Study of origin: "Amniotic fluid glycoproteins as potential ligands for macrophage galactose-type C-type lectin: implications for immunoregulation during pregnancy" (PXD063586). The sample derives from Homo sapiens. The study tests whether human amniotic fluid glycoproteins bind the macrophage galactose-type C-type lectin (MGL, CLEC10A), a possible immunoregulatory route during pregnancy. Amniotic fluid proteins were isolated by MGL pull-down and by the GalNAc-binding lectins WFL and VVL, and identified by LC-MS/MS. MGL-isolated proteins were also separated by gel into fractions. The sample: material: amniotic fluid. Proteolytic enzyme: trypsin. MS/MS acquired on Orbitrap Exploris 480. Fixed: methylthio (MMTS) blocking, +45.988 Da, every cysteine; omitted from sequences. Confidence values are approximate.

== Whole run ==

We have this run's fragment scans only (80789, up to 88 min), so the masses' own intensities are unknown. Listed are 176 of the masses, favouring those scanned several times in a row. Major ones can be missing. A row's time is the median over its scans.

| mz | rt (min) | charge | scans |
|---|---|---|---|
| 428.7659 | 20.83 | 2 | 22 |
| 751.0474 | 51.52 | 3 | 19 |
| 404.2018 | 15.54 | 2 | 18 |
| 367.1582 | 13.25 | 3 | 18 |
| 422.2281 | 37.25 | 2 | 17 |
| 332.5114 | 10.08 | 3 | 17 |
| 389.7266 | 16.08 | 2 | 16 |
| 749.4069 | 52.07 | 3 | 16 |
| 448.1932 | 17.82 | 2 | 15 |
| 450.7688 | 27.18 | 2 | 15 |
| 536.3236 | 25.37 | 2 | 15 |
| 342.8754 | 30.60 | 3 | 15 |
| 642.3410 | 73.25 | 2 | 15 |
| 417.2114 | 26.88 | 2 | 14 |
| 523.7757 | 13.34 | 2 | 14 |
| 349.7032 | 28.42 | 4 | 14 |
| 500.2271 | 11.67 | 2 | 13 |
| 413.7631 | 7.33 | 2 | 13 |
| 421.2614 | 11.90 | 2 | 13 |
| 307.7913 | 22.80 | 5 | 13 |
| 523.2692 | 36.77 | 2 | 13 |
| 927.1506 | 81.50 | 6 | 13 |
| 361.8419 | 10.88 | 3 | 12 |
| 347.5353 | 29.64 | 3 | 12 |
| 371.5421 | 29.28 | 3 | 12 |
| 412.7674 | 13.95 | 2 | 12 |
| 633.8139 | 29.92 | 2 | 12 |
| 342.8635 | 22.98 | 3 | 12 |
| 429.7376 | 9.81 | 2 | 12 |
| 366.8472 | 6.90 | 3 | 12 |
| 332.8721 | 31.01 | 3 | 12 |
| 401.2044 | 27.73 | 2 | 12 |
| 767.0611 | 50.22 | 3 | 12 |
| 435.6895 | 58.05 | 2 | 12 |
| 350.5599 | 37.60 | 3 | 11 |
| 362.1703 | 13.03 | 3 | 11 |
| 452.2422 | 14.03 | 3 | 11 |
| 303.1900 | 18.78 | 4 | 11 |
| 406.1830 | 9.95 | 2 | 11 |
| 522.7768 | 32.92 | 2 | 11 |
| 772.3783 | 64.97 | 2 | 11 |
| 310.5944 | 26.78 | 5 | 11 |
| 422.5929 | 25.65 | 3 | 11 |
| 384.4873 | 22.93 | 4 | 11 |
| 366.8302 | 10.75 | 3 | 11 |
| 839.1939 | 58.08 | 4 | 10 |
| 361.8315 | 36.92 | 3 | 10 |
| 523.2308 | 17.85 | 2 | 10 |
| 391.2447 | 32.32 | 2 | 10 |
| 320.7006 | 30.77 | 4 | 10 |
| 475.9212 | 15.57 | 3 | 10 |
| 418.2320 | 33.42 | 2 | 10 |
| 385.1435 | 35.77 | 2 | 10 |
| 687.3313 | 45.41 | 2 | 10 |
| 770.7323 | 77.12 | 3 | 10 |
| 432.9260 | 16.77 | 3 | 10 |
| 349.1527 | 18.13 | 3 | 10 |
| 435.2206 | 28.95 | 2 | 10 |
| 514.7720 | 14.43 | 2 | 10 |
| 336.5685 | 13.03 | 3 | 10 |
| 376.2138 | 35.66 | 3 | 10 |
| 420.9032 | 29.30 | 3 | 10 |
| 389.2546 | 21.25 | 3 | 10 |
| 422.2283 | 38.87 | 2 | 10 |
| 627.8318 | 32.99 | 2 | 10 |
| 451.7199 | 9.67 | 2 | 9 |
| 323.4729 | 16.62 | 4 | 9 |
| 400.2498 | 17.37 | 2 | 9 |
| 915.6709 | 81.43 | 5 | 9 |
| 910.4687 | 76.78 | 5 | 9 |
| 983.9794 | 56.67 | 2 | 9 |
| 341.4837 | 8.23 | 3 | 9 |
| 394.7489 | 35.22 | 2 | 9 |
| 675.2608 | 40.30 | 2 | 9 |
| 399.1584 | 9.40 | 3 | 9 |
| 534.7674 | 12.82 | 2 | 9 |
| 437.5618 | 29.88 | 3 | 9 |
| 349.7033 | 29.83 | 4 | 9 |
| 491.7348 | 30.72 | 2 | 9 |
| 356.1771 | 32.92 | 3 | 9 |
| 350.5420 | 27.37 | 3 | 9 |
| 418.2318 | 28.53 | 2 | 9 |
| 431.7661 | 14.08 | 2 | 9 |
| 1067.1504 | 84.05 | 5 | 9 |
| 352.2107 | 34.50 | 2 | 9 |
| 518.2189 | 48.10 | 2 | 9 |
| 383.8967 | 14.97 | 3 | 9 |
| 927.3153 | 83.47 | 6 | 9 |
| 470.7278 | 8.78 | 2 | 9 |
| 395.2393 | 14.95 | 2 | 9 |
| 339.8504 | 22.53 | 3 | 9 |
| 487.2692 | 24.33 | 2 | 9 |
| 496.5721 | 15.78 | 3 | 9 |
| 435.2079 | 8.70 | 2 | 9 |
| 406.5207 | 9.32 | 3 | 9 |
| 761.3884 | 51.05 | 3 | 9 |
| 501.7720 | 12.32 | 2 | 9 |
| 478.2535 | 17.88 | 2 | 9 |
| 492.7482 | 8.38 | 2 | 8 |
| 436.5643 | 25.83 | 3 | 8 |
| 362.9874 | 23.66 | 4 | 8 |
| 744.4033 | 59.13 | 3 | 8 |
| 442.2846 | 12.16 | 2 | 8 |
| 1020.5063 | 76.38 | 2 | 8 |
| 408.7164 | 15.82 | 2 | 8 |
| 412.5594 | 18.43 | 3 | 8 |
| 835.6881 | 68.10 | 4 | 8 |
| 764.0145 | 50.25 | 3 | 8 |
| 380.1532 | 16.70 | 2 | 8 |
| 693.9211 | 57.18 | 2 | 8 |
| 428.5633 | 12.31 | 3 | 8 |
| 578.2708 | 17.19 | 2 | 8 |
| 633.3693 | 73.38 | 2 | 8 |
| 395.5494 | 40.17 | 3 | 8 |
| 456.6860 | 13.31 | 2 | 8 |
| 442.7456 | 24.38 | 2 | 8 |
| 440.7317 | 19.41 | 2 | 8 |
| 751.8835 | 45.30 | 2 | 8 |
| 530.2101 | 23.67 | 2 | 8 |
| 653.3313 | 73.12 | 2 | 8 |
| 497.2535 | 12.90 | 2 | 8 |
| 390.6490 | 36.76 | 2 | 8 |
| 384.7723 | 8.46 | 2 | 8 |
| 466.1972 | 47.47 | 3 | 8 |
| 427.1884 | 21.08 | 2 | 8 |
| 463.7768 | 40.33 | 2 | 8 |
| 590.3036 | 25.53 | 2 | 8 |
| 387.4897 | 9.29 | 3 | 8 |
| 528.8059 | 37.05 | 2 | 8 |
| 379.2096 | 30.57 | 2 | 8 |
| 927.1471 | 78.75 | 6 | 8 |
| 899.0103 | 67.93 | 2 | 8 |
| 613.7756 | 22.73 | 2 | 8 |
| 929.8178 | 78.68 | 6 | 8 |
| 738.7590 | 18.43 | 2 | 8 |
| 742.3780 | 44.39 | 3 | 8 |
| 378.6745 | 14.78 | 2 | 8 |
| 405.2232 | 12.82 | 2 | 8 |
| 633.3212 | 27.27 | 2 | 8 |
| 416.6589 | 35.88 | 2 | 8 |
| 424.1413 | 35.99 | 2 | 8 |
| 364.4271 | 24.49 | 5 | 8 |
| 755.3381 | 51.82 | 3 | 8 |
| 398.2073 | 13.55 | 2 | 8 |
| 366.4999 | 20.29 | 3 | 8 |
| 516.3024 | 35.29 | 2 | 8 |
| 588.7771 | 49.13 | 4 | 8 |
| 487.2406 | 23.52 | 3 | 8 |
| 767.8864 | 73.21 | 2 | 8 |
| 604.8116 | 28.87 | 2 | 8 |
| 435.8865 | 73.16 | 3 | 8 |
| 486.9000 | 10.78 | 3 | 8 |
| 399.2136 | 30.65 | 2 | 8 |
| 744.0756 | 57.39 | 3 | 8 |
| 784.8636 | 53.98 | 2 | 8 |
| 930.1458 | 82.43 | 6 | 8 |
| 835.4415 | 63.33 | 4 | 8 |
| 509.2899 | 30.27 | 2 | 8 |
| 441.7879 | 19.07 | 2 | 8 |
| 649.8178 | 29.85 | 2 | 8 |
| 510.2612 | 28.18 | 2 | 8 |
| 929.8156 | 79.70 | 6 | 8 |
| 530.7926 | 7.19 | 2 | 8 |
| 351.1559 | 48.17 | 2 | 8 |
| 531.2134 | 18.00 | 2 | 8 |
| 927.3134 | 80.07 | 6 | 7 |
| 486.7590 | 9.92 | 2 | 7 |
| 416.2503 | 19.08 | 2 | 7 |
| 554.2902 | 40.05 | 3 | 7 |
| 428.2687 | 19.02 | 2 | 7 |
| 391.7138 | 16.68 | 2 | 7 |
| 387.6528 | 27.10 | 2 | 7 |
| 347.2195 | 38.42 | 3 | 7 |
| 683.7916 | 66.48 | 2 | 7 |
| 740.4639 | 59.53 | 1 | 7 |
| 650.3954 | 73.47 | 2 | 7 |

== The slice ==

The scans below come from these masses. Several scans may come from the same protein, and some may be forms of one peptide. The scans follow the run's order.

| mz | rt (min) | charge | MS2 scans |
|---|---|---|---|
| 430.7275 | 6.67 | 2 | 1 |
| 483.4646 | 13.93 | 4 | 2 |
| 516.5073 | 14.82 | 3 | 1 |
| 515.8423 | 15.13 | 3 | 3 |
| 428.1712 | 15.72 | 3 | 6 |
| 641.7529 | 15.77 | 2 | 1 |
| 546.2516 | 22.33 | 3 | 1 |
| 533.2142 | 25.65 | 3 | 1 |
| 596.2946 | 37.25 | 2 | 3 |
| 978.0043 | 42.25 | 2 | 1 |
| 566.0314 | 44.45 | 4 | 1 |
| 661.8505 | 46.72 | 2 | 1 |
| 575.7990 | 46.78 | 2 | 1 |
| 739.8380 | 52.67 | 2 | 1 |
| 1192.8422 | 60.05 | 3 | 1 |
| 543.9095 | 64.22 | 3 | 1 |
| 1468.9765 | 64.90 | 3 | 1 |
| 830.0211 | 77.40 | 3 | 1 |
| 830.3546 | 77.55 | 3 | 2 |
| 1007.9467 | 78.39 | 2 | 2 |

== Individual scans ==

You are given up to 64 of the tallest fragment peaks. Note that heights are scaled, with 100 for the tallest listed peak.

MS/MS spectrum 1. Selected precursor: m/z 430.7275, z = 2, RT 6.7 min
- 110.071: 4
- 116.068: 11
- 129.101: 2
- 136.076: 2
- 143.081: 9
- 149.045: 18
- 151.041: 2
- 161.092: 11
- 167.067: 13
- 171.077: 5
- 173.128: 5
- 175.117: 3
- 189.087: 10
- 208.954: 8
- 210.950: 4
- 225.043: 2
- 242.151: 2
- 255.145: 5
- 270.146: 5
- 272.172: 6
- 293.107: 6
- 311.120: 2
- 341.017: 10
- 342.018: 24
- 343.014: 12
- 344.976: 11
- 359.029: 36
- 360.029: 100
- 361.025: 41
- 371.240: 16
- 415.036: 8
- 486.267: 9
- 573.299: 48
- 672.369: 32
Call: STVSDVPR (0.99)
Source protein: Fibronectin (FN1, P02751)
Fragment matches: {"y1 +R": 175.117, "y2 +P": 272.172, "y3 +V": 371.240, "y4 +D": 486.267, "y5 +S": 573.299, "y6 +V": 672.369, "b2 +ST": 189.087, "y2-NH3": 255.145, "b2-H2O": 171.077, "b3-H2O": 270.146, "a2": 161.092}

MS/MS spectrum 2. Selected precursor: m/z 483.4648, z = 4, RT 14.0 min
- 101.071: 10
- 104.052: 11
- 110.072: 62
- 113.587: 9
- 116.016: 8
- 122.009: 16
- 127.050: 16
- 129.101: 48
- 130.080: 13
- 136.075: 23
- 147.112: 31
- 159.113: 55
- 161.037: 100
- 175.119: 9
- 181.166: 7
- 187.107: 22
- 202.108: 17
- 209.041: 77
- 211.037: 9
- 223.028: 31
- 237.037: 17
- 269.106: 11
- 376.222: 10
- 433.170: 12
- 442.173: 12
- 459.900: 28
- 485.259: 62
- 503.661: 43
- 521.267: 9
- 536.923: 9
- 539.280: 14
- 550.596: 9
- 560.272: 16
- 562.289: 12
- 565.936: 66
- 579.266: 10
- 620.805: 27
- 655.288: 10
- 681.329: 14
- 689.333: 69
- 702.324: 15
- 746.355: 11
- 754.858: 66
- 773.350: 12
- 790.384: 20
Call: SCSVMHEALHNHYTQK (0.99)
Source protein: Immunoglobulin gamma-1 heavy chain (P0DOX5) (or a close relative)
Fragment matches: {"y1 +K": 147.112, "y3 +TQ": 376.222, "y4 +Y": 539.280, "y6 +NH": 790.384, "y10 2+": 620.805, "y11 2+ +H": 689.333, "y11 3+": 459.900, "y12 2+ +M": 754.858, "b2 +SC": 237.037, "y1-H2O": 129.101, "y4-H2O": 521.267, "y6-NH3": 773.350, "y12-NH3 2+": 746.355, "a2": 209.041, "int. SV-CO": 159.113, "int. SV": 187.107, "int. MH": 269.106, "immonium Q": 101.071, "immonium M": 104.052, "immonium H": 110.072, "immonium Y": 136.075}

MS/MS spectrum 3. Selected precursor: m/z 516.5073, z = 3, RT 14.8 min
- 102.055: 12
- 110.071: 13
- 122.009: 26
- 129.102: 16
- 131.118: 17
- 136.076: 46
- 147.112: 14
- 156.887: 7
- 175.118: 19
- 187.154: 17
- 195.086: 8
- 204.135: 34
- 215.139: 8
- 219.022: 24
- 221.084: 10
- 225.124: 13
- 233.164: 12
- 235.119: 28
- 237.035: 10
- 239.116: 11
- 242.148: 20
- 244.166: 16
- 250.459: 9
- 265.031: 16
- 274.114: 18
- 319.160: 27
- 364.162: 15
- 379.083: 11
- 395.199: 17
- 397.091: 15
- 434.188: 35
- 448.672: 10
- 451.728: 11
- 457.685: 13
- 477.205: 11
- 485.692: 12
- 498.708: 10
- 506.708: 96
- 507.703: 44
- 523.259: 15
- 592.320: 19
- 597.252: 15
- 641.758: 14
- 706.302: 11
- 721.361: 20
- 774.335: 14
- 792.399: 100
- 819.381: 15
Call: CDPHEATCYDDGK as its M+2 isotope (0.90)
Source protein: Fibronectin (FN1, P02751)
Fragment matches: {"y1 +K": 147.112, "y2 +G": 204.135, "y3 +D": 319.160, "y4 +D": 434.188, "y5 +Y": 597.252, "b2 +CD": 265.031, "y1-H2O": 129.102, "a1": 122.009, "a2": 237.035, "int. PHE": 364.162, "immonium E": 102.055, "immonium H": 110.071, "immonium Y": 136.076}

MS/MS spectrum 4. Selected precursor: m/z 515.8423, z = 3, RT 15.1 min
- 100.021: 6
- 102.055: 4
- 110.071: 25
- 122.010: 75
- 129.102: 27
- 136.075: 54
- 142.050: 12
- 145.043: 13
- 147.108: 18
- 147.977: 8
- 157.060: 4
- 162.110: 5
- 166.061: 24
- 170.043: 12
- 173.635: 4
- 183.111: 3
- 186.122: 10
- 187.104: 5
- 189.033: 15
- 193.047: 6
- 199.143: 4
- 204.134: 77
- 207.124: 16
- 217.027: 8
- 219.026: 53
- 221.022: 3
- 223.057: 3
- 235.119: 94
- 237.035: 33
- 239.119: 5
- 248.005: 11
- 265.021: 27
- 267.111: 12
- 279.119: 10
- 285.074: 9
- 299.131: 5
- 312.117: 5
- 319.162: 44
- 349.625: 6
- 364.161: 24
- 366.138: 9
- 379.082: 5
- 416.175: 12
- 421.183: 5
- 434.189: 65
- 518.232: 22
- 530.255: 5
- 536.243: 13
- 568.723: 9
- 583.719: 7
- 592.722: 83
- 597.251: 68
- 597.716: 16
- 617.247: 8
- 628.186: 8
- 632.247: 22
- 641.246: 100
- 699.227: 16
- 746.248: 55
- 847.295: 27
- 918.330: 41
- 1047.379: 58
Call: CDPHEATCYDDGK (0.99)
Source protein: Fibronectin (FN1, P02751)
Fragment matches: {"y2 +GK": 204.134, "y3 +D": 319.162, "y4 +D": 434.189, "y5 +Y": 597.251, "y5 2+": 299.131, "y6 +C": 746.248, "y7 +T": 847.295, "y8 +A": 918.330, "y9 +E": 1047.379, "y10 2+ +H": 592.722, "y11 2+ +P": 641.246, "b5": 628.186, "b6 +A": 699.227, "y1-H2O": 129.102, "y2-H2O": 186.122, "y4-H2O": 416.175, "y10-H2O 2+": 583.719, "y11-H2O 2+": 632.247, "a1": 122.010, "a2": 237.035, "int. PH-CO": 207.124, "int. PH": 235.119, "int. HE": 267.111, "int. PHE": 364.161, "immonium E": 102.055, "immonium H": 110.071, "immonium Y": 136.075}

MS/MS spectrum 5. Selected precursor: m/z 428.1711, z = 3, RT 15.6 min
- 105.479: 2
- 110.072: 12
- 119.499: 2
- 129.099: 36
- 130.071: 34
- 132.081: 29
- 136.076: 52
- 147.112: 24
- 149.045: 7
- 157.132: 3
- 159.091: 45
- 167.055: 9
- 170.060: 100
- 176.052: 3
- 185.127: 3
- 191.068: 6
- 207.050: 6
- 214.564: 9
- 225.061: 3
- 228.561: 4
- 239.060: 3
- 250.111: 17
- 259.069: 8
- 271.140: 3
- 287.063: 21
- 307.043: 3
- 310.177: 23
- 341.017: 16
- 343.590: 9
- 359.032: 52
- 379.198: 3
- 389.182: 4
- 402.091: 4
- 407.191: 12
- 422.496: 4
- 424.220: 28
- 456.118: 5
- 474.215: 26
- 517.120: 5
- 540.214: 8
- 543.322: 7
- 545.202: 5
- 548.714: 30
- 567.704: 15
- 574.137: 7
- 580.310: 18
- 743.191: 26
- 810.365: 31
Call: WCHDN[Deamidated]GVNYK (0.95)
Source protein: Fibronectin (FN1, P02751)
Fragment matches: {"y1 +K": 147.112, "y2 +Y": 310.177, "y3 +N": 424.220, "y5 +GV": 580.310, "y7 +DN[Deamidated]": 810.365, "y8 2+ +H": 474.215, "y9 2+ +C": 548.714, "y3-NH3": 407.191, "b5-NH3 2+": 343.590, "b6-NH3": 743.191, "precursor-NH3 3+": 422.496, "int. CH-CO": 259.069, "int. GVN": 271.140, "int. CH": 287.063, "int. CHD": 402.091, "int. CHDN[Deamidated]": 517.120, "immonium H": 110.072, "immonium Y": 136.076, "immonium W": 159.091}

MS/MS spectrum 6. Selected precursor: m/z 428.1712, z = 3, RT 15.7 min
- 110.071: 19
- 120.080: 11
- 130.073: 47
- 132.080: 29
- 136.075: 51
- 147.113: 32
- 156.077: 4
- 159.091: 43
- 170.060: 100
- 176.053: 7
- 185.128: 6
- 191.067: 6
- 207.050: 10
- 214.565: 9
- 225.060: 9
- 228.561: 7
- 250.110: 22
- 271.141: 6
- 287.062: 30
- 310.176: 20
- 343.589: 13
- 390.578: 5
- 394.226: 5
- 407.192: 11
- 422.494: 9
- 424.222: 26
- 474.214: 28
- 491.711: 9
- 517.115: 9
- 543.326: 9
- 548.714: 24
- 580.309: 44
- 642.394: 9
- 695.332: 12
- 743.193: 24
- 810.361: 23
The same precursor as scan 5 and at about the same time. Recurring here: scan 5's y1, y2, y3, y5, y7, y8 2+ and y9 2+.
Call: WCHDN[Deamidated]GVNYK (0.98)
Source protein: Fibronectin (FN1, P02751)
Fragment matches: {"y1 +K": 147.113, "y2 +Y": 310.176, "y3 +N": 424.222, "y5 +GV": 580.309, "y6 +N[Deamidated]": 695.332, "y7 +D": 810.361, "y8 2+ +H": 474.214, "y9 2+ +C": 548.714, "y3-NH3": 407.192, "b5-NH3 2+": 343.589, "b6-NH3": 743.193, "precursor-NH3 3+": 422.494, "int. GVN": 271.141, "int. CH": 287.062, "int. CHDN[Deamidated]": 517.115, "immonium H": 110.071, "immonium Y": 136.075, "immonium W": 159.091}

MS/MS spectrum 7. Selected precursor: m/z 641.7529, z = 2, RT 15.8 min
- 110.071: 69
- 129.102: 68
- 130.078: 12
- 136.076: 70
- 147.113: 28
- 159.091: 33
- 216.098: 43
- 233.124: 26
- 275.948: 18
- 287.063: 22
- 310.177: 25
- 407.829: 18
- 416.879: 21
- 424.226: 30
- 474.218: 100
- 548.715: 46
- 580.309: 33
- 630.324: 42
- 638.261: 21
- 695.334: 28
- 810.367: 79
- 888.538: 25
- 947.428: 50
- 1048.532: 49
The same neutral mass as scan 5, at another charge and at about the same time. Recurring here: that scan's y1, y2, y3, y5, y7, y8 2+ and y9 2+.
Call: WCHDN[Deamidated]GVNYK (0.98)
Source protein: Fibronectin (FN1, P02751)
Fragment matches: {"y1 +K": 147.113, "y2 +Y": 310.177, "y3 +N": 424.226, "y5 +GV": 580.309, "y6 +N[Deamidated]": 695.334, "y7 +D": 810.367, "y8 +H": 947.428, "y8 2+": 474.218, "y9 2+ +C": 548.715, "y1-H2O": 129.102, "int. CH": 287.063, "immonium H": 110.071, "immonium Y": 136.076, "immonium W": 159.091}

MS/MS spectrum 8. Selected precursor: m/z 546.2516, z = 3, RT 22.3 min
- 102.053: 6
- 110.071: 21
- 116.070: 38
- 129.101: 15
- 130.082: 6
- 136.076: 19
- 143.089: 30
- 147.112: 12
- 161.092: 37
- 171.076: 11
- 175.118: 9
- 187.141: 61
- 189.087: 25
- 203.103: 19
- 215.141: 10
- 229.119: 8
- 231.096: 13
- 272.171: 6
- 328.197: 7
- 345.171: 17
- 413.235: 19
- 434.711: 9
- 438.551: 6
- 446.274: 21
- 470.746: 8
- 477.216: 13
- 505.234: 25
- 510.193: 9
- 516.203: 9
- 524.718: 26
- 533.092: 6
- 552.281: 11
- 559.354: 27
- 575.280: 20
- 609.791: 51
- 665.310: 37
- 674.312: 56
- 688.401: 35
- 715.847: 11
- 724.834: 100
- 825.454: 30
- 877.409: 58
Call: STTEDYDHEITGLR (0.99)
Source protein: Pancreatic adenocarcinoma up-regulated factor (ZG16B, Q96DA0)
Fragment matches: {"y1 +R": 175.118, "y4 +TGL": 446.274, "y5 +I": 559.354, "y6 +E": 688.401, "y7 +H": 825.454, "y7 2+": 413.235, "y8 2+ +D": 470.746, "y9 2+ +Y": 552.281, "y10 2+ +D": 609.791, "y11 2+ +E": 674.312, "y12 2+ +T": 724.834, "b2 +ST": 189.087, "y3-NH3": 328.197, "y11-H2O 2+": 665.310, "b2-H2O": 171.076, "b5-H2O": 516.203, "a2": 161.092, "int. TT": 203.103, "int. IT": 215.141, "int. TE": 231.096, "immonium H": 110.071, "immonium Y": 136.076}

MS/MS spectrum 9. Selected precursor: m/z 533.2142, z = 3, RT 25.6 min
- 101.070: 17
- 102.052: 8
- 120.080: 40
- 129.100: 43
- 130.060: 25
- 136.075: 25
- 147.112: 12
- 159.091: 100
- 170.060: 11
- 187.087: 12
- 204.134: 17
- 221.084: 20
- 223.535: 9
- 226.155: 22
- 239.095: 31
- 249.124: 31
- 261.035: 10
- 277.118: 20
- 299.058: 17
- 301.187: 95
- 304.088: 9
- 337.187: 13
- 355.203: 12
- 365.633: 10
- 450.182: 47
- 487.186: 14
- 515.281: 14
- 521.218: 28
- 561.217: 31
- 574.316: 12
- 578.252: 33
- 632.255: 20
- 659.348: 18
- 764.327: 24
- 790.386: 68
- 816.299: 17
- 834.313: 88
Call: KPECQSDWQCPGK (0.99)
Source protein: Antileukoproteinase (SLPI, P03973)
Fragment matches: {"y1 +K": 147.112, "y2 +G": 204.134, "y3 +P": 301.187, "y4 +C": 450.182, "y5 +Q": 578.252, "y6 +W": 764.327, "b2 +KP": 226.155, "b3 +E": 355.203, "b5 +CQ": 632.255, "b7 +SD": 834.313, "y5-NH3": 561.217, "b3-H2O": 337.187, "b7-H2O": 816.299, "immonium Q": 101.070, "immonium W": 159.091}

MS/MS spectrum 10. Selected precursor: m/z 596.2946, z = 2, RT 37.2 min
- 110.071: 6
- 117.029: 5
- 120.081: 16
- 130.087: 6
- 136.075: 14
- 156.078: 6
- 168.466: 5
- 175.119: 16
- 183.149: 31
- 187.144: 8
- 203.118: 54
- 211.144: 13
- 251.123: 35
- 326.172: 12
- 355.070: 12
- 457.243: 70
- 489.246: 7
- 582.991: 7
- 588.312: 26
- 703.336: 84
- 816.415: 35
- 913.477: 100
Call: FMPLDVQADR (0.99)
Source protein: Fibronectin (FN1, P02751)
Fragment matches: {"y1 +R": 175.119, "y5": 588.312, "y7 +LD": 816.415, "y8 +P": 913.477, "y8 2+": 457.243, "b4": 489.246, "b6 +DV": 703.336, "a2": 251.123, "int. PL-CO": 183.149, "int. PL": 211.144, "int. PLD": 326.172, "immonium F": 120.081}

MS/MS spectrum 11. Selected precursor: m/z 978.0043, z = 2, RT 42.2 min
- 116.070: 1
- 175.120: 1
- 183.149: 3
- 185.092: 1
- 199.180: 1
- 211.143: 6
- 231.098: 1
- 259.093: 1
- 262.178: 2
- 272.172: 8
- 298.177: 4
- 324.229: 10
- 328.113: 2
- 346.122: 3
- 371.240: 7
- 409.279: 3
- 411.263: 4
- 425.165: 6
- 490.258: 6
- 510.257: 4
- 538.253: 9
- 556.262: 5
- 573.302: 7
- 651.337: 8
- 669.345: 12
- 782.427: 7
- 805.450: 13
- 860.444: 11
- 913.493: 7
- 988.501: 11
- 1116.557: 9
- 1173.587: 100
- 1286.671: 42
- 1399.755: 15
Compared with scan 1, the neutral mass is about 1094.55 Da heavier. Recurring here: that scan's y1, y2, y3 and y5.
Call: EESPLLIGQQSTVSDVPR (0.99)
Source protein: Fibronectin (FN1, P02751)
Fragment matches: {"y1 +R": 175.120, "y2 +P": 272.172, "y3 +V": 371.240, "y5 +SD": 573.302, "y8 +STV": 860.444, "y9 +Q": 988.501, "y10 +Q": 1116.557, "y11 +G": 1173.587, "y12 +I": 1286.671, "y13 +L": 1399.755, "y15 2+ +PL": 805.450, "y17 2+ +ES": 913.493, "b2 +EE": 259.093, "b3 +S": 346.122, "b5 +PL": 556.262, "b6 +L": 669.345, "b7 +I": 782.427, "b3-H2O": 328.113, "b4-H2O": 425.165, "b5-H2O": 538.253, "b6-H2O": 651.337, "a2": 231.098, "int. PL-CO": 183.149, "int. SP": 185.092, "int. PL": 211.143, "int. SPL": 298.177, "int. PLL": 324.229, "int. SPLL": 411.263}

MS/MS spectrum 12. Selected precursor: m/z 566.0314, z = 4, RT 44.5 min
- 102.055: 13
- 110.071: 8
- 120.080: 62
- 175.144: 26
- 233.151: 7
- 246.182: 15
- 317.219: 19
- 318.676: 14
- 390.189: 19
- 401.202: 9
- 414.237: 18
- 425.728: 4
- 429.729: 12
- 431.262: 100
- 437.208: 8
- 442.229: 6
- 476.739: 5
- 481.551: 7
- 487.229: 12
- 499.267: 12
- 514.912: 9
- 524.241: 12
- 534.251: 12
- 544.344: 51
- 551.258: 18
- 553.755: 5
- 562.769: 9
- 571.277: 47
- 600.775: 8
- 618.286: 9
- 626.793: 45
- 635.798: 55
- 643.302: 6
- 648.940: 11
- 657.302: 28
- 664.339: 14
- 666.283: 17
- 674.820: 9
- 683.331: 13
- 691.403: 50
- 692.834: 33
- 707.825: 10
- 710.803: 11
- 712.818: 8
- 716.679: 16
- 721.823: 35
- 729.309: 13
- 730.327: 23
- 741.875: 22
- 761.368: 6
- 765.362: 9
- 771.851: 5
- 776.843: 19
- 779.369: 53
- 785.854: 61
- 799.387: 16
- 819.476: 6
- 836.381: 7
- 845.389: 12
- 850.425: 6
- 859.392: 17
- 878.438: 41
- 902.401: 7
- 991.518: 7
Call: unidentified

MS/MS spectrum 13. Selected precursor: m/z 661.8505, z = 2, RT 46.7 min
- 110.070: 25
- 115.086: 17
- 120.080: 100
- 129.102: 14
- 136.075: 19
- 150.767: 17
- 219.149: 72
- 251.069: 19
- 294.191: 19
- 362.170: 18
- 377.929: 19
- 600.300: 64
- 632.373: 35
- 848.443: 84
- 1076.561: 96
Call: FVDITDSSIGLR (0.90)
Source protein: Fibronectin (FN1, P02751)
Fragment matches: {"y6": 632.373, "y8 +TD": 848.443, "y10 +DI": 1076.561, "b3 +FVD": 362.170, "a2": 219.149, "immonium F": 120.080}

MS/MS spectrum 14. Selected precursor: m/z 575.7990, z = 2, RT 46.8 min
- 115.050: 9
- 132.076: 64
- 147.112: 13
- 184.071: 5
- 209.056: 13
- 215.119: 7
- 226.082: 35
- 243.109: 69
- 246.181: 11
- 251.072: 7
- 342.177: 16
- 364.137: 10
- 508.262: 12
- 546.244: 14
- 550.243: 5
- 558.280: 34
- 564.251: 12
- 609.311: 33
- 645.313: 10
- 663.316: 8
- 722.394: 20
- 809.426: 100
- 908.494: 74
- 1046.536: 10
Call: NQVSLTCLVK (0.99)
Source protein: Immunoglobulin gamma-1 heavy chain (P0DOX5) (or a close relative)
Fragment matches: {"y1 +K": 147.112, "y2 +V": 246.181, "y4 +CL": 508.262, "y5 +T": 609.311, "y6 +L": 722.394, "y7 +S": 809.426, "y8 +V": 908.494, "b2 +NQ": 243.109, "b3 +V": 342.177, "b2-NH3": 226.082, "int. LTC": 364.137}

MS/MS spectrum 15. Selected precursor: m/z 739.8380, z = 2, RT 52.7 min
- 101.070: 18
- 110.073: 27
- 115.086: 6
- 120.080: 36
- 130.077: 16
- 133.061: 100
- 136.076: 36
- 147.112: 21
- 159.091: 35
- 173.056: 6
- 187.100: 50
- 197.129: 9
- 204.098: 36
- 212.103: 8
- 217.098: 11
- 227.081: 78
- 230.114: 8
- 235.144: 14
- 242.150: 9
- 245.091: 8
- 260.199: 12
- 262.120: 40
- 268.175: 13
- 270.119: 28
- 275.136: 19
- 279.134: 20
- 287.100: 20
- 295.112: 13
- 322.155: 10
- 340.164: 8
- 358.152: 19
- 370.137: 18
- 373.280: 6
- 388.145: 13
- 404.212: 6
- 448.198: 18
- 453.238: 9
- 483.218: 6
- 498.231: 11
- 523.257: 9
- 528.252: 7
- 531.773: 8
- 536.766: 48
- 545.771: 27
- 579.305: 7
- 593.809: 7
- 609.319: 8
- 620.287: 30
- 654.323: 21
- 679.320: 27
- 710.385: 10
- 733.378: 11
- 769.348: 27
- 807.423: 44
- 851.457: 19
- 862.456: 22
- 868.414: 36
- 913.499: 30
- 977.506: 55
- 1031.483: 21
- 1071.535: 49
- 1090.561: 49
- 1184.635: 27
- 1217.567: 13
Call: FNWYVDGVEVHN (0.99)
Source protein: Immunoglobulin gamma-1 heavy chain (P0DOX5) (or a close relative)
Fragment matches: {"y1 +N": 133.061, "y2 +H": 270.119, "y4 +EV": 498.231, "y6 +GV": 654.323, "y7 +D": 769.348, "y8 +V": 868.414, "y9 +Y": 1031.483, "y10 +W": 1217.567, "b2 +FN": 262.120, "b3 +W": 448.198, "b2-NH3": 245.091, "immonium H": 110.073, "immonium F": 120.080, "immonium Y": 136.076, "immonium W": 159.091}

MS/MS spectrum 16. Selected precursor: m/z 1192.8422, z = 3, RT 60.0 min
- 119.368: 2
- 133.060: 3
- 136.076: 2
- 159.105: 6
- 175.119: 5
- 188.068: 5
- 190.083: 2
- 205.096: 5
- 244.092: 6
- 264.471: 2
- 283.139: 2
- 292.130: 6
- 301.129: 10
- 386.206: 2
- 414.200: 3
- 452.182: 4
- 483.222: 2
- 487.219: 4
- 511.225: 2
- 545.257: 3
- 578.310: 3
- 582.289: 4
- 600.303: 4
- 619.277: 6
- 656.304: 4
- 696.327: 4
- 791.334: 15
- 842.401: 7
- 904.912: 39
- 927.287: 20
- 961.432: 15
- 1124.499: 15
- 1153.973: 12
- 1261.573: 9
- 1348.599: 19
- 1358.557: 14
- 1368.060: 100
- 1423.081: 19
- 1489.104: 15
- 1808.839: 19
Call: SVNEGLNQPTDDSCFDPYTVSHYAVGDEWER (0.90)
Source protein: Fibronectin (FN1, P02751)
Fragment matches: {"y1 +R": 175.119, "y4 +EWE": 619.277, "y6 +GD": 791.334, "y8 +AV": 961.432, "y9 +Y": 1124.499, "y10 +H": 1261.573, "y11 +S": 1348.599, "y15": 1808.839, "y15 2+": 904.912, "y19 2+": 1153.973, "y23 2+": 1368.060, "y25 2+ +NQ": 1489.104, "b5": 487.219, "b6 +L": 600.303, "b8 +NQ": 842.401, "y24-H2O 2+": 1423.081, "b3-H2O": 283.139, "b6-H2O": 582.289, "b7-H2O": 696.327, "int. NE": 244.092, "int. HY": 301.129, "int. NEGL": 414.200, "immonium Y": 136.076}

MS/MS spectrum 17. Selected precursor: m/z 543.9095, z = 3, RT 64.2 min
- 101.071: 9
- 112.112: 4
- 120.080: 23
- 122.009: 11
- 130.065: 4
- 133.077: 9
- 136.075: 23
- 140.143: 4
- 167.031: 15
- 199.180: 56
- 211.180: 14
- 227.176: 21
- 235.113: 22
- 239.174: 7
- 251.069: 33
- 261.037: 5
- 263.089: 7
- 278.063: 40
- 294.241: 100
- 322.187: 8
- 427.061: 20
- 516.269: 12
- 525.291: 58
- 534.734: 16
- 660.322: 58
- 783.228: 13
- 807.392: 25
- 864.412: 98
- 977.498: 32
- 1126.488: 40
Call: LLCQCLGFGSGHFR (0.99)
Source protein: Fibronectin (FN1, P02751)
Fragment matches: {"y2 +FR": 322.187, "y4 +GH": 516.269, "y6 +GS": 660.322, "y7 +F": 807.392, "y8 +G": 864.412, "y9 +L": 977.498, "y10 +C": 1126.488, "b2 +LL": 227.176, "a2": 199.180, "int. LC": 263.089, "int. CQ": 278.063, "int. CQC": 427.061, "immonium Q": 101.071, "immonium F": 120.080}

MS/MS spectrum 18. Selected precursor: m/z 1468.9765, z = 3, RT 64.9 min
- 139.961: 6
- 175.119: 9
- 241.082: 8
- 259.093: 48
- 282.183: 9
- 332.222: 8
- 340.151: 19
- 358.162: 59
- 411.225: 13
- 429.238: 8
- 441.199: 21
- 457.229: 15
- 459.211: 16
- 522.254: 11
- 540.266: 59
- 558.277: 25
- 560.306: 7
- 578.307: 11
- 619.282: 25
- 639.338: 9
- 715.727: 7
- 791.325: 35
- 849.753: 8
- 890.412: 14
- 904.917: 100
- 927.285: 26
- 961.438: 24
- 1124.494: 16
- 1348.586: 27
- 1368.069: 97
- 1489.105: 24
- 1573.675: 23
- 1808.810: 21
Call: EEVVTVGNSVNEGLNQPTDDSCFDPYTVSHYAVGDEWER as its M+1 isotope (0.85)
Source protein: Fibronectin (FN1, P02751)
Fragment matches: {"y1 +R": 175.119, "y4 +EWE": 619.282, "y6 +GD": 791.325, "y8 +AV": 961.438, "y9 +Y": 1124.494, "y11 +SH": 1348.586, "y15": 1808.810, "y15 2+": 904.917, "y23 2+": 1368.069, "y25 2+ +NQ": 1489.105, "b2 +EE": 259.093, "b3 +V": 358.162, "b4 +V": 457.229, "b5 +T": 558.277, "b2-H2O": 241.082, "b3-H2O": 340.151, "b5-H2O": 540.266, "b6-H2O": 639.338}

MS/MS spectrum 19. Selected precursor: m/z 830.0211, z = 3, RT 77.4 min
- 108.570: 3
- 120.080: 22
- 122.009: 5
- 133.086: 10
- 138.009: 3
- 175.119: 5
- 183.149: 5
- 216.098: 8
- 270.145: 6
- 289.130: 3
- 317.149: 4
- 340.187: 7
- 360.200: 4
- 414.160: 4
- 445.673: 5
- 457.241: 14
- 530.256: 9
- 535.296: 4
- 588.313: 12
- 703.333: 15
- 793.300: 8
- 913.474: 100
Against scan 10, the neutral mass is about 1296.47 Da heavier. The peaks in common include scan 10's y1, y5, y8 and y8 2+.
Call: TNTNVNCPIECFM[Oxidation]PLDVQADR (0.90)
Source protein: Fibronectin (FN1, P02751)
Fragment matches: {"y1 +R": 175.119, "y5": 588.313, "y6 +D": 703.333, "y8 +PL": 913.474, "y8 2+": 457.241, "b2 +TN": 216.098, "b3 +T": 317.149, "b5 +NV": 530.256, "b7 +NC": 793.300, "b4-NH3": 414.160, "int. PIE": 340.187, "immonium F": 120.080}

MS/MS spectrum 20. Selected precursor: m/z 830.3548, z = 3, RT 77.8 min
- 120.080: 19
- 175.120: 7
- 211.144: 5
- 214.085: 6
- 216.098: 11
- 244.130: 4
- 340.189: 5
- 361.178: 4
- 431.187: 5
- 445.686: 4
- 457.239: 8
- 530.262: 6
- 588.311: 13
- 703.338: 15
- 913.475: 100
Call: TNTNVNCPIECFM[Oxidation]PLDVQADR as its M+1 isotope (0.90)
Source protein: Fibronectin (FN1, P02751)
Fragment matches: {"y1 +R": 175.120, "y3 +AD": 361.178, "y5 +VQ": 588.311, "y6 +D": 703.338, "y8 +PL": 913.475, "y8 2+": 457.239, "b2 +TN": 216.098, "b4 +TN": 431.187, "b5 +V": 530.262, "int. PI": 211.144, "int. PIE": 340.189, "immonium F": 120.080}

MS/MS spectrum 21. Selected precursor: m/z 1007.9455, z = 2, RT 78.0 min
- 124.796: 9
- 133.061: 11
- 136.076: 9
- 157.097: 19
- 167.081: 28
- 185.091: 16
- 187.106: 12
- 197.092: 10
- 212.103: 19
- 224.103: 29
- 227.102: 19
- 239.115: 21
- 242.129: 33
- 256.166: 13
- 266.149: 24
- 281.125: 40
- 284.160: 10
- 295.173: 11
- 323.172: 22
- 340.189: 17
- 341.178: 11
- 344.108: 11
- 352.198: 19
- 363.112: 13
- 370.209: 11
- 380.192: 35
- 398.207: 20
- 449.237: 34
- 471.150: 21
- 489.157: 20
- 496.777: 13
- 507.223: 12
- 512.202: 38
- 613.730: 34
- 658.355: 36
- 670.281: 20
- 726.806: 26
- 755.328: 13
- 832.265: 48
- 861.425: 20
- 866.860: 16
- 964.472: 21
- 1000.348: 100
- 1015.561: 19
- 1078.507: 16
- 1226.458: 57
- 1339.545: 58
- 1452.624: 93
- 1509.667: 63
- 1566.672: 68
Call: THTCPPCPAPELLGGPSVF (0.99)
Source protein: Immunoglobulin gamma-1 heavy chain (P0DOX5) (or a close relative)
Fragment matches: {"y4": 449.237, "y10": 1015.561, "b2 +TH": 239.115, "b4 +TC": 489.157, "b7 +PPC": 832.265, "b9 +PA": 1000.348, "b11 +PE": 1226.458, "b11 2+": 613.730, "b12 +L": 1339.545, "b12 2+": 670.281, "b13 +L": 1452.624, "b13 2+": 726.806, "b14 +G": 1509.667, "b14 2+": 755.328, "b15 +G": 1566.672, "y7-H2O": 658.355, "b4-H2O": 471.150, "b17-H2O 2+": 866.860, "int. GGP": 212.103, "int. PE": 227.102, "int. PAP": 266.149, "int. PSV": 284.160, "int. PEL": 340.189, "int. PPCPA": 512.202}

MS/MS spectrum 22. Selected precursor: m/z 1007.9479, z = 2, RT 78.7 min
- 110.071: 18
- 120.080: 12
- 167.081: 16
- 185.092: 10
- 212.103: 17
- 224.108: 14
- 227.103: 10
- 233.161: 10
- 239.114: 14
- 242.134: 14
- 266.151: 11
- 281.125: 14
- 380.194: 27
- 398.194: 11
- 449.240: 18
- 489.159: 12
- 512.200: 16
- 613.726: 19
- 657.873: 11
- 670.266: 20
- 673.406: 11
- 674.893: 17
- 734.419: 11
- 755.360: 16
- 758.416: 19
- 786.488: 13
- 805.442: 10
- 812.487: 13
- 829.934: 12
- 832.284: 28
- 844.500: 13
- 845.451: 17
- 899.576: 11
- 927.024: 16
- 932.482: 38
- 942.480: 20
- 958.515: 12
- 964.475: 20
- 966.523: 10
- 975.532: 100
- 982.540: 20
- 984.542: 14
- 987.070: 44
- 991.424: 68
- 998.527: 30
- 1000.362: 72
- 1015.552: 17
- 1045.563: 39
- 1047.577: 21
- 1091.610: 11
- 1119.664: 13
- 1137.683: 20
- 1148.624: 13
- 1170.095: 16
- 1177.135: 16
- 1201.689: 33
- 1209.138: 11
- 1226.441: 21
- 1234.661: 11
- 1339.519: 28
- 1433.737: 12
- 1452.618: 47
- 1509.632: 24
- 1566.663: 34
Same precursor as scan 21. The peaks in common include scan 21's b11, b11 2+, b12, b12 2+, b13, b15, y4 and y10.
Call: THTCPPCPAPELLGGPSVF (0.90)
Source protein: Immunoglobulin gamma-1 heavy chain (P0DOX5) (or a close relative)
Fragment matches: {"y4": 449.240, "y10": 1015.552, "b2 +TH": 239.114, "b4 +TC": 489.159, "b9": 1000.362, "b11 +PE": 1226.441, "b11 2+": 613.726, "b12 +L": 1339.519, "b12 2+": 670.266, "b13 +L": 1452.618, "b14 +G": 1509.632, "b15 +G": 1566.663, "int. GGP": 212.103, "int. PAP": 266.151, "int. PPCPA": 512.200, "immonium H": 110.071, "immonium F": 120.080}

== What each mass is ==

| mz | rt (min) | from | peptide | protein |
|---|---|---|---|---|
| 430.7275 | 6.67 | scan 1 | STVSDVPR | FN1 |
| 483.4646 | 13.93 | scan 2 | SCSVMHEALHNHYTQK | Immunoglobulin gamma-1 heavy chain (P0DOX5) (or a close relative) |
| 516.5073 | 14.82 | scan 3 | CDPHEATCYDDGK as its M+2 isotope | FN1 |
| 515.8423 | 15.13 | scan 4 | CDPHEATCYDDGK | FN1 |
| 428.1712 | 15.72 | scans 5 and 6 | WCHDN[Deamidated]GVNYK | FN1 |
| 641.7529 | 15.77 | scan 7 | WCHDN[Deamidated]GVNYK | FN1 |
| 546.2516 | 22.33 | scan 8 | STTEDYDHEITGLR | ZG16B |
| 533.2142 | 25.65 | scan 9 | KPECQSDWQCPGK | SLPI |
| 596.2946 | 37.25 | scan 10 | FMPLDVQADR | FN1 |
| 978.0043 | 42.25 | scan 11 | EESPLLIGQQSTVSDVPR | FN1 |
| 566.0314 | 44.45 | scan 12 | no label | - |
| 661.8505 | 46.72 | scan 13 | FVDITDSSIGLR | FN1 |
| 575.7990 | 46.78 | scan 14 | NQVSLTCLVK | Immunoglobulin gamma-1 heavy chain (P0DOX5) (or a close relative) |
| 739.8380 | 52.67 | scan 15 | FNWYVDGVEVHN | Immunoglobulin gamma-1 heavy chain (P0DOX5) (or a close relative) |
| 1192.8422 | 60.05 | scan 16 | SVNEGLNQPTDDSCFDPYTVSHYAVGDEWER | FN1 |
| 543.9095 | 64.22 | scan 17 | LLCQCLGFGSGHFR | FN1 |
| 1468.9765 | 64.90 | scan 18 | EEVVTVGNSVNEGLNQPTDDSCFDPYTVSHYAVGDEWER as its M+1 isotope | FN1 |
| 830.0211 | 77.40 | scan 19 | TNTNVNCPIECFM[Oxidation]PLDVQADR | FN1 |
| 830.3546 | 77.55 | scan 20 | TNTNVNCPIECFM[Oxidation]PLDVQADR as its M+1 isotope | FN1 |
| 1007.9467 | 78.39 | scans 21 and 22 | THTCPPCPAPELLGGPSVF | Immunoglobulin gamma-1 heavy chain (P0DOX5) (or a close relative) |

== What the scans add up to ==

- Scans 1, 3, 4, 5, 6, 7, 10, 11, 13, 16, 17, 18, 19 and 20: 10 peptides of Fibronectin (FN1, P02751). These scans cover residues 1275-1286, 1526-1543, 2276-2314, 2322-2335, 2341-2350, 2379-2391 and 2452-2472 of its 2477 residues.
- Scans 2, 14, 15, 21 and 22: 4 peptides of Immunoglobulin gamma-1 heavy chain (P0DOX5). These scans cover residues 225-243, 277-288, 363-372 and 426-441 of its 449 residues. Each could also come from a close relative.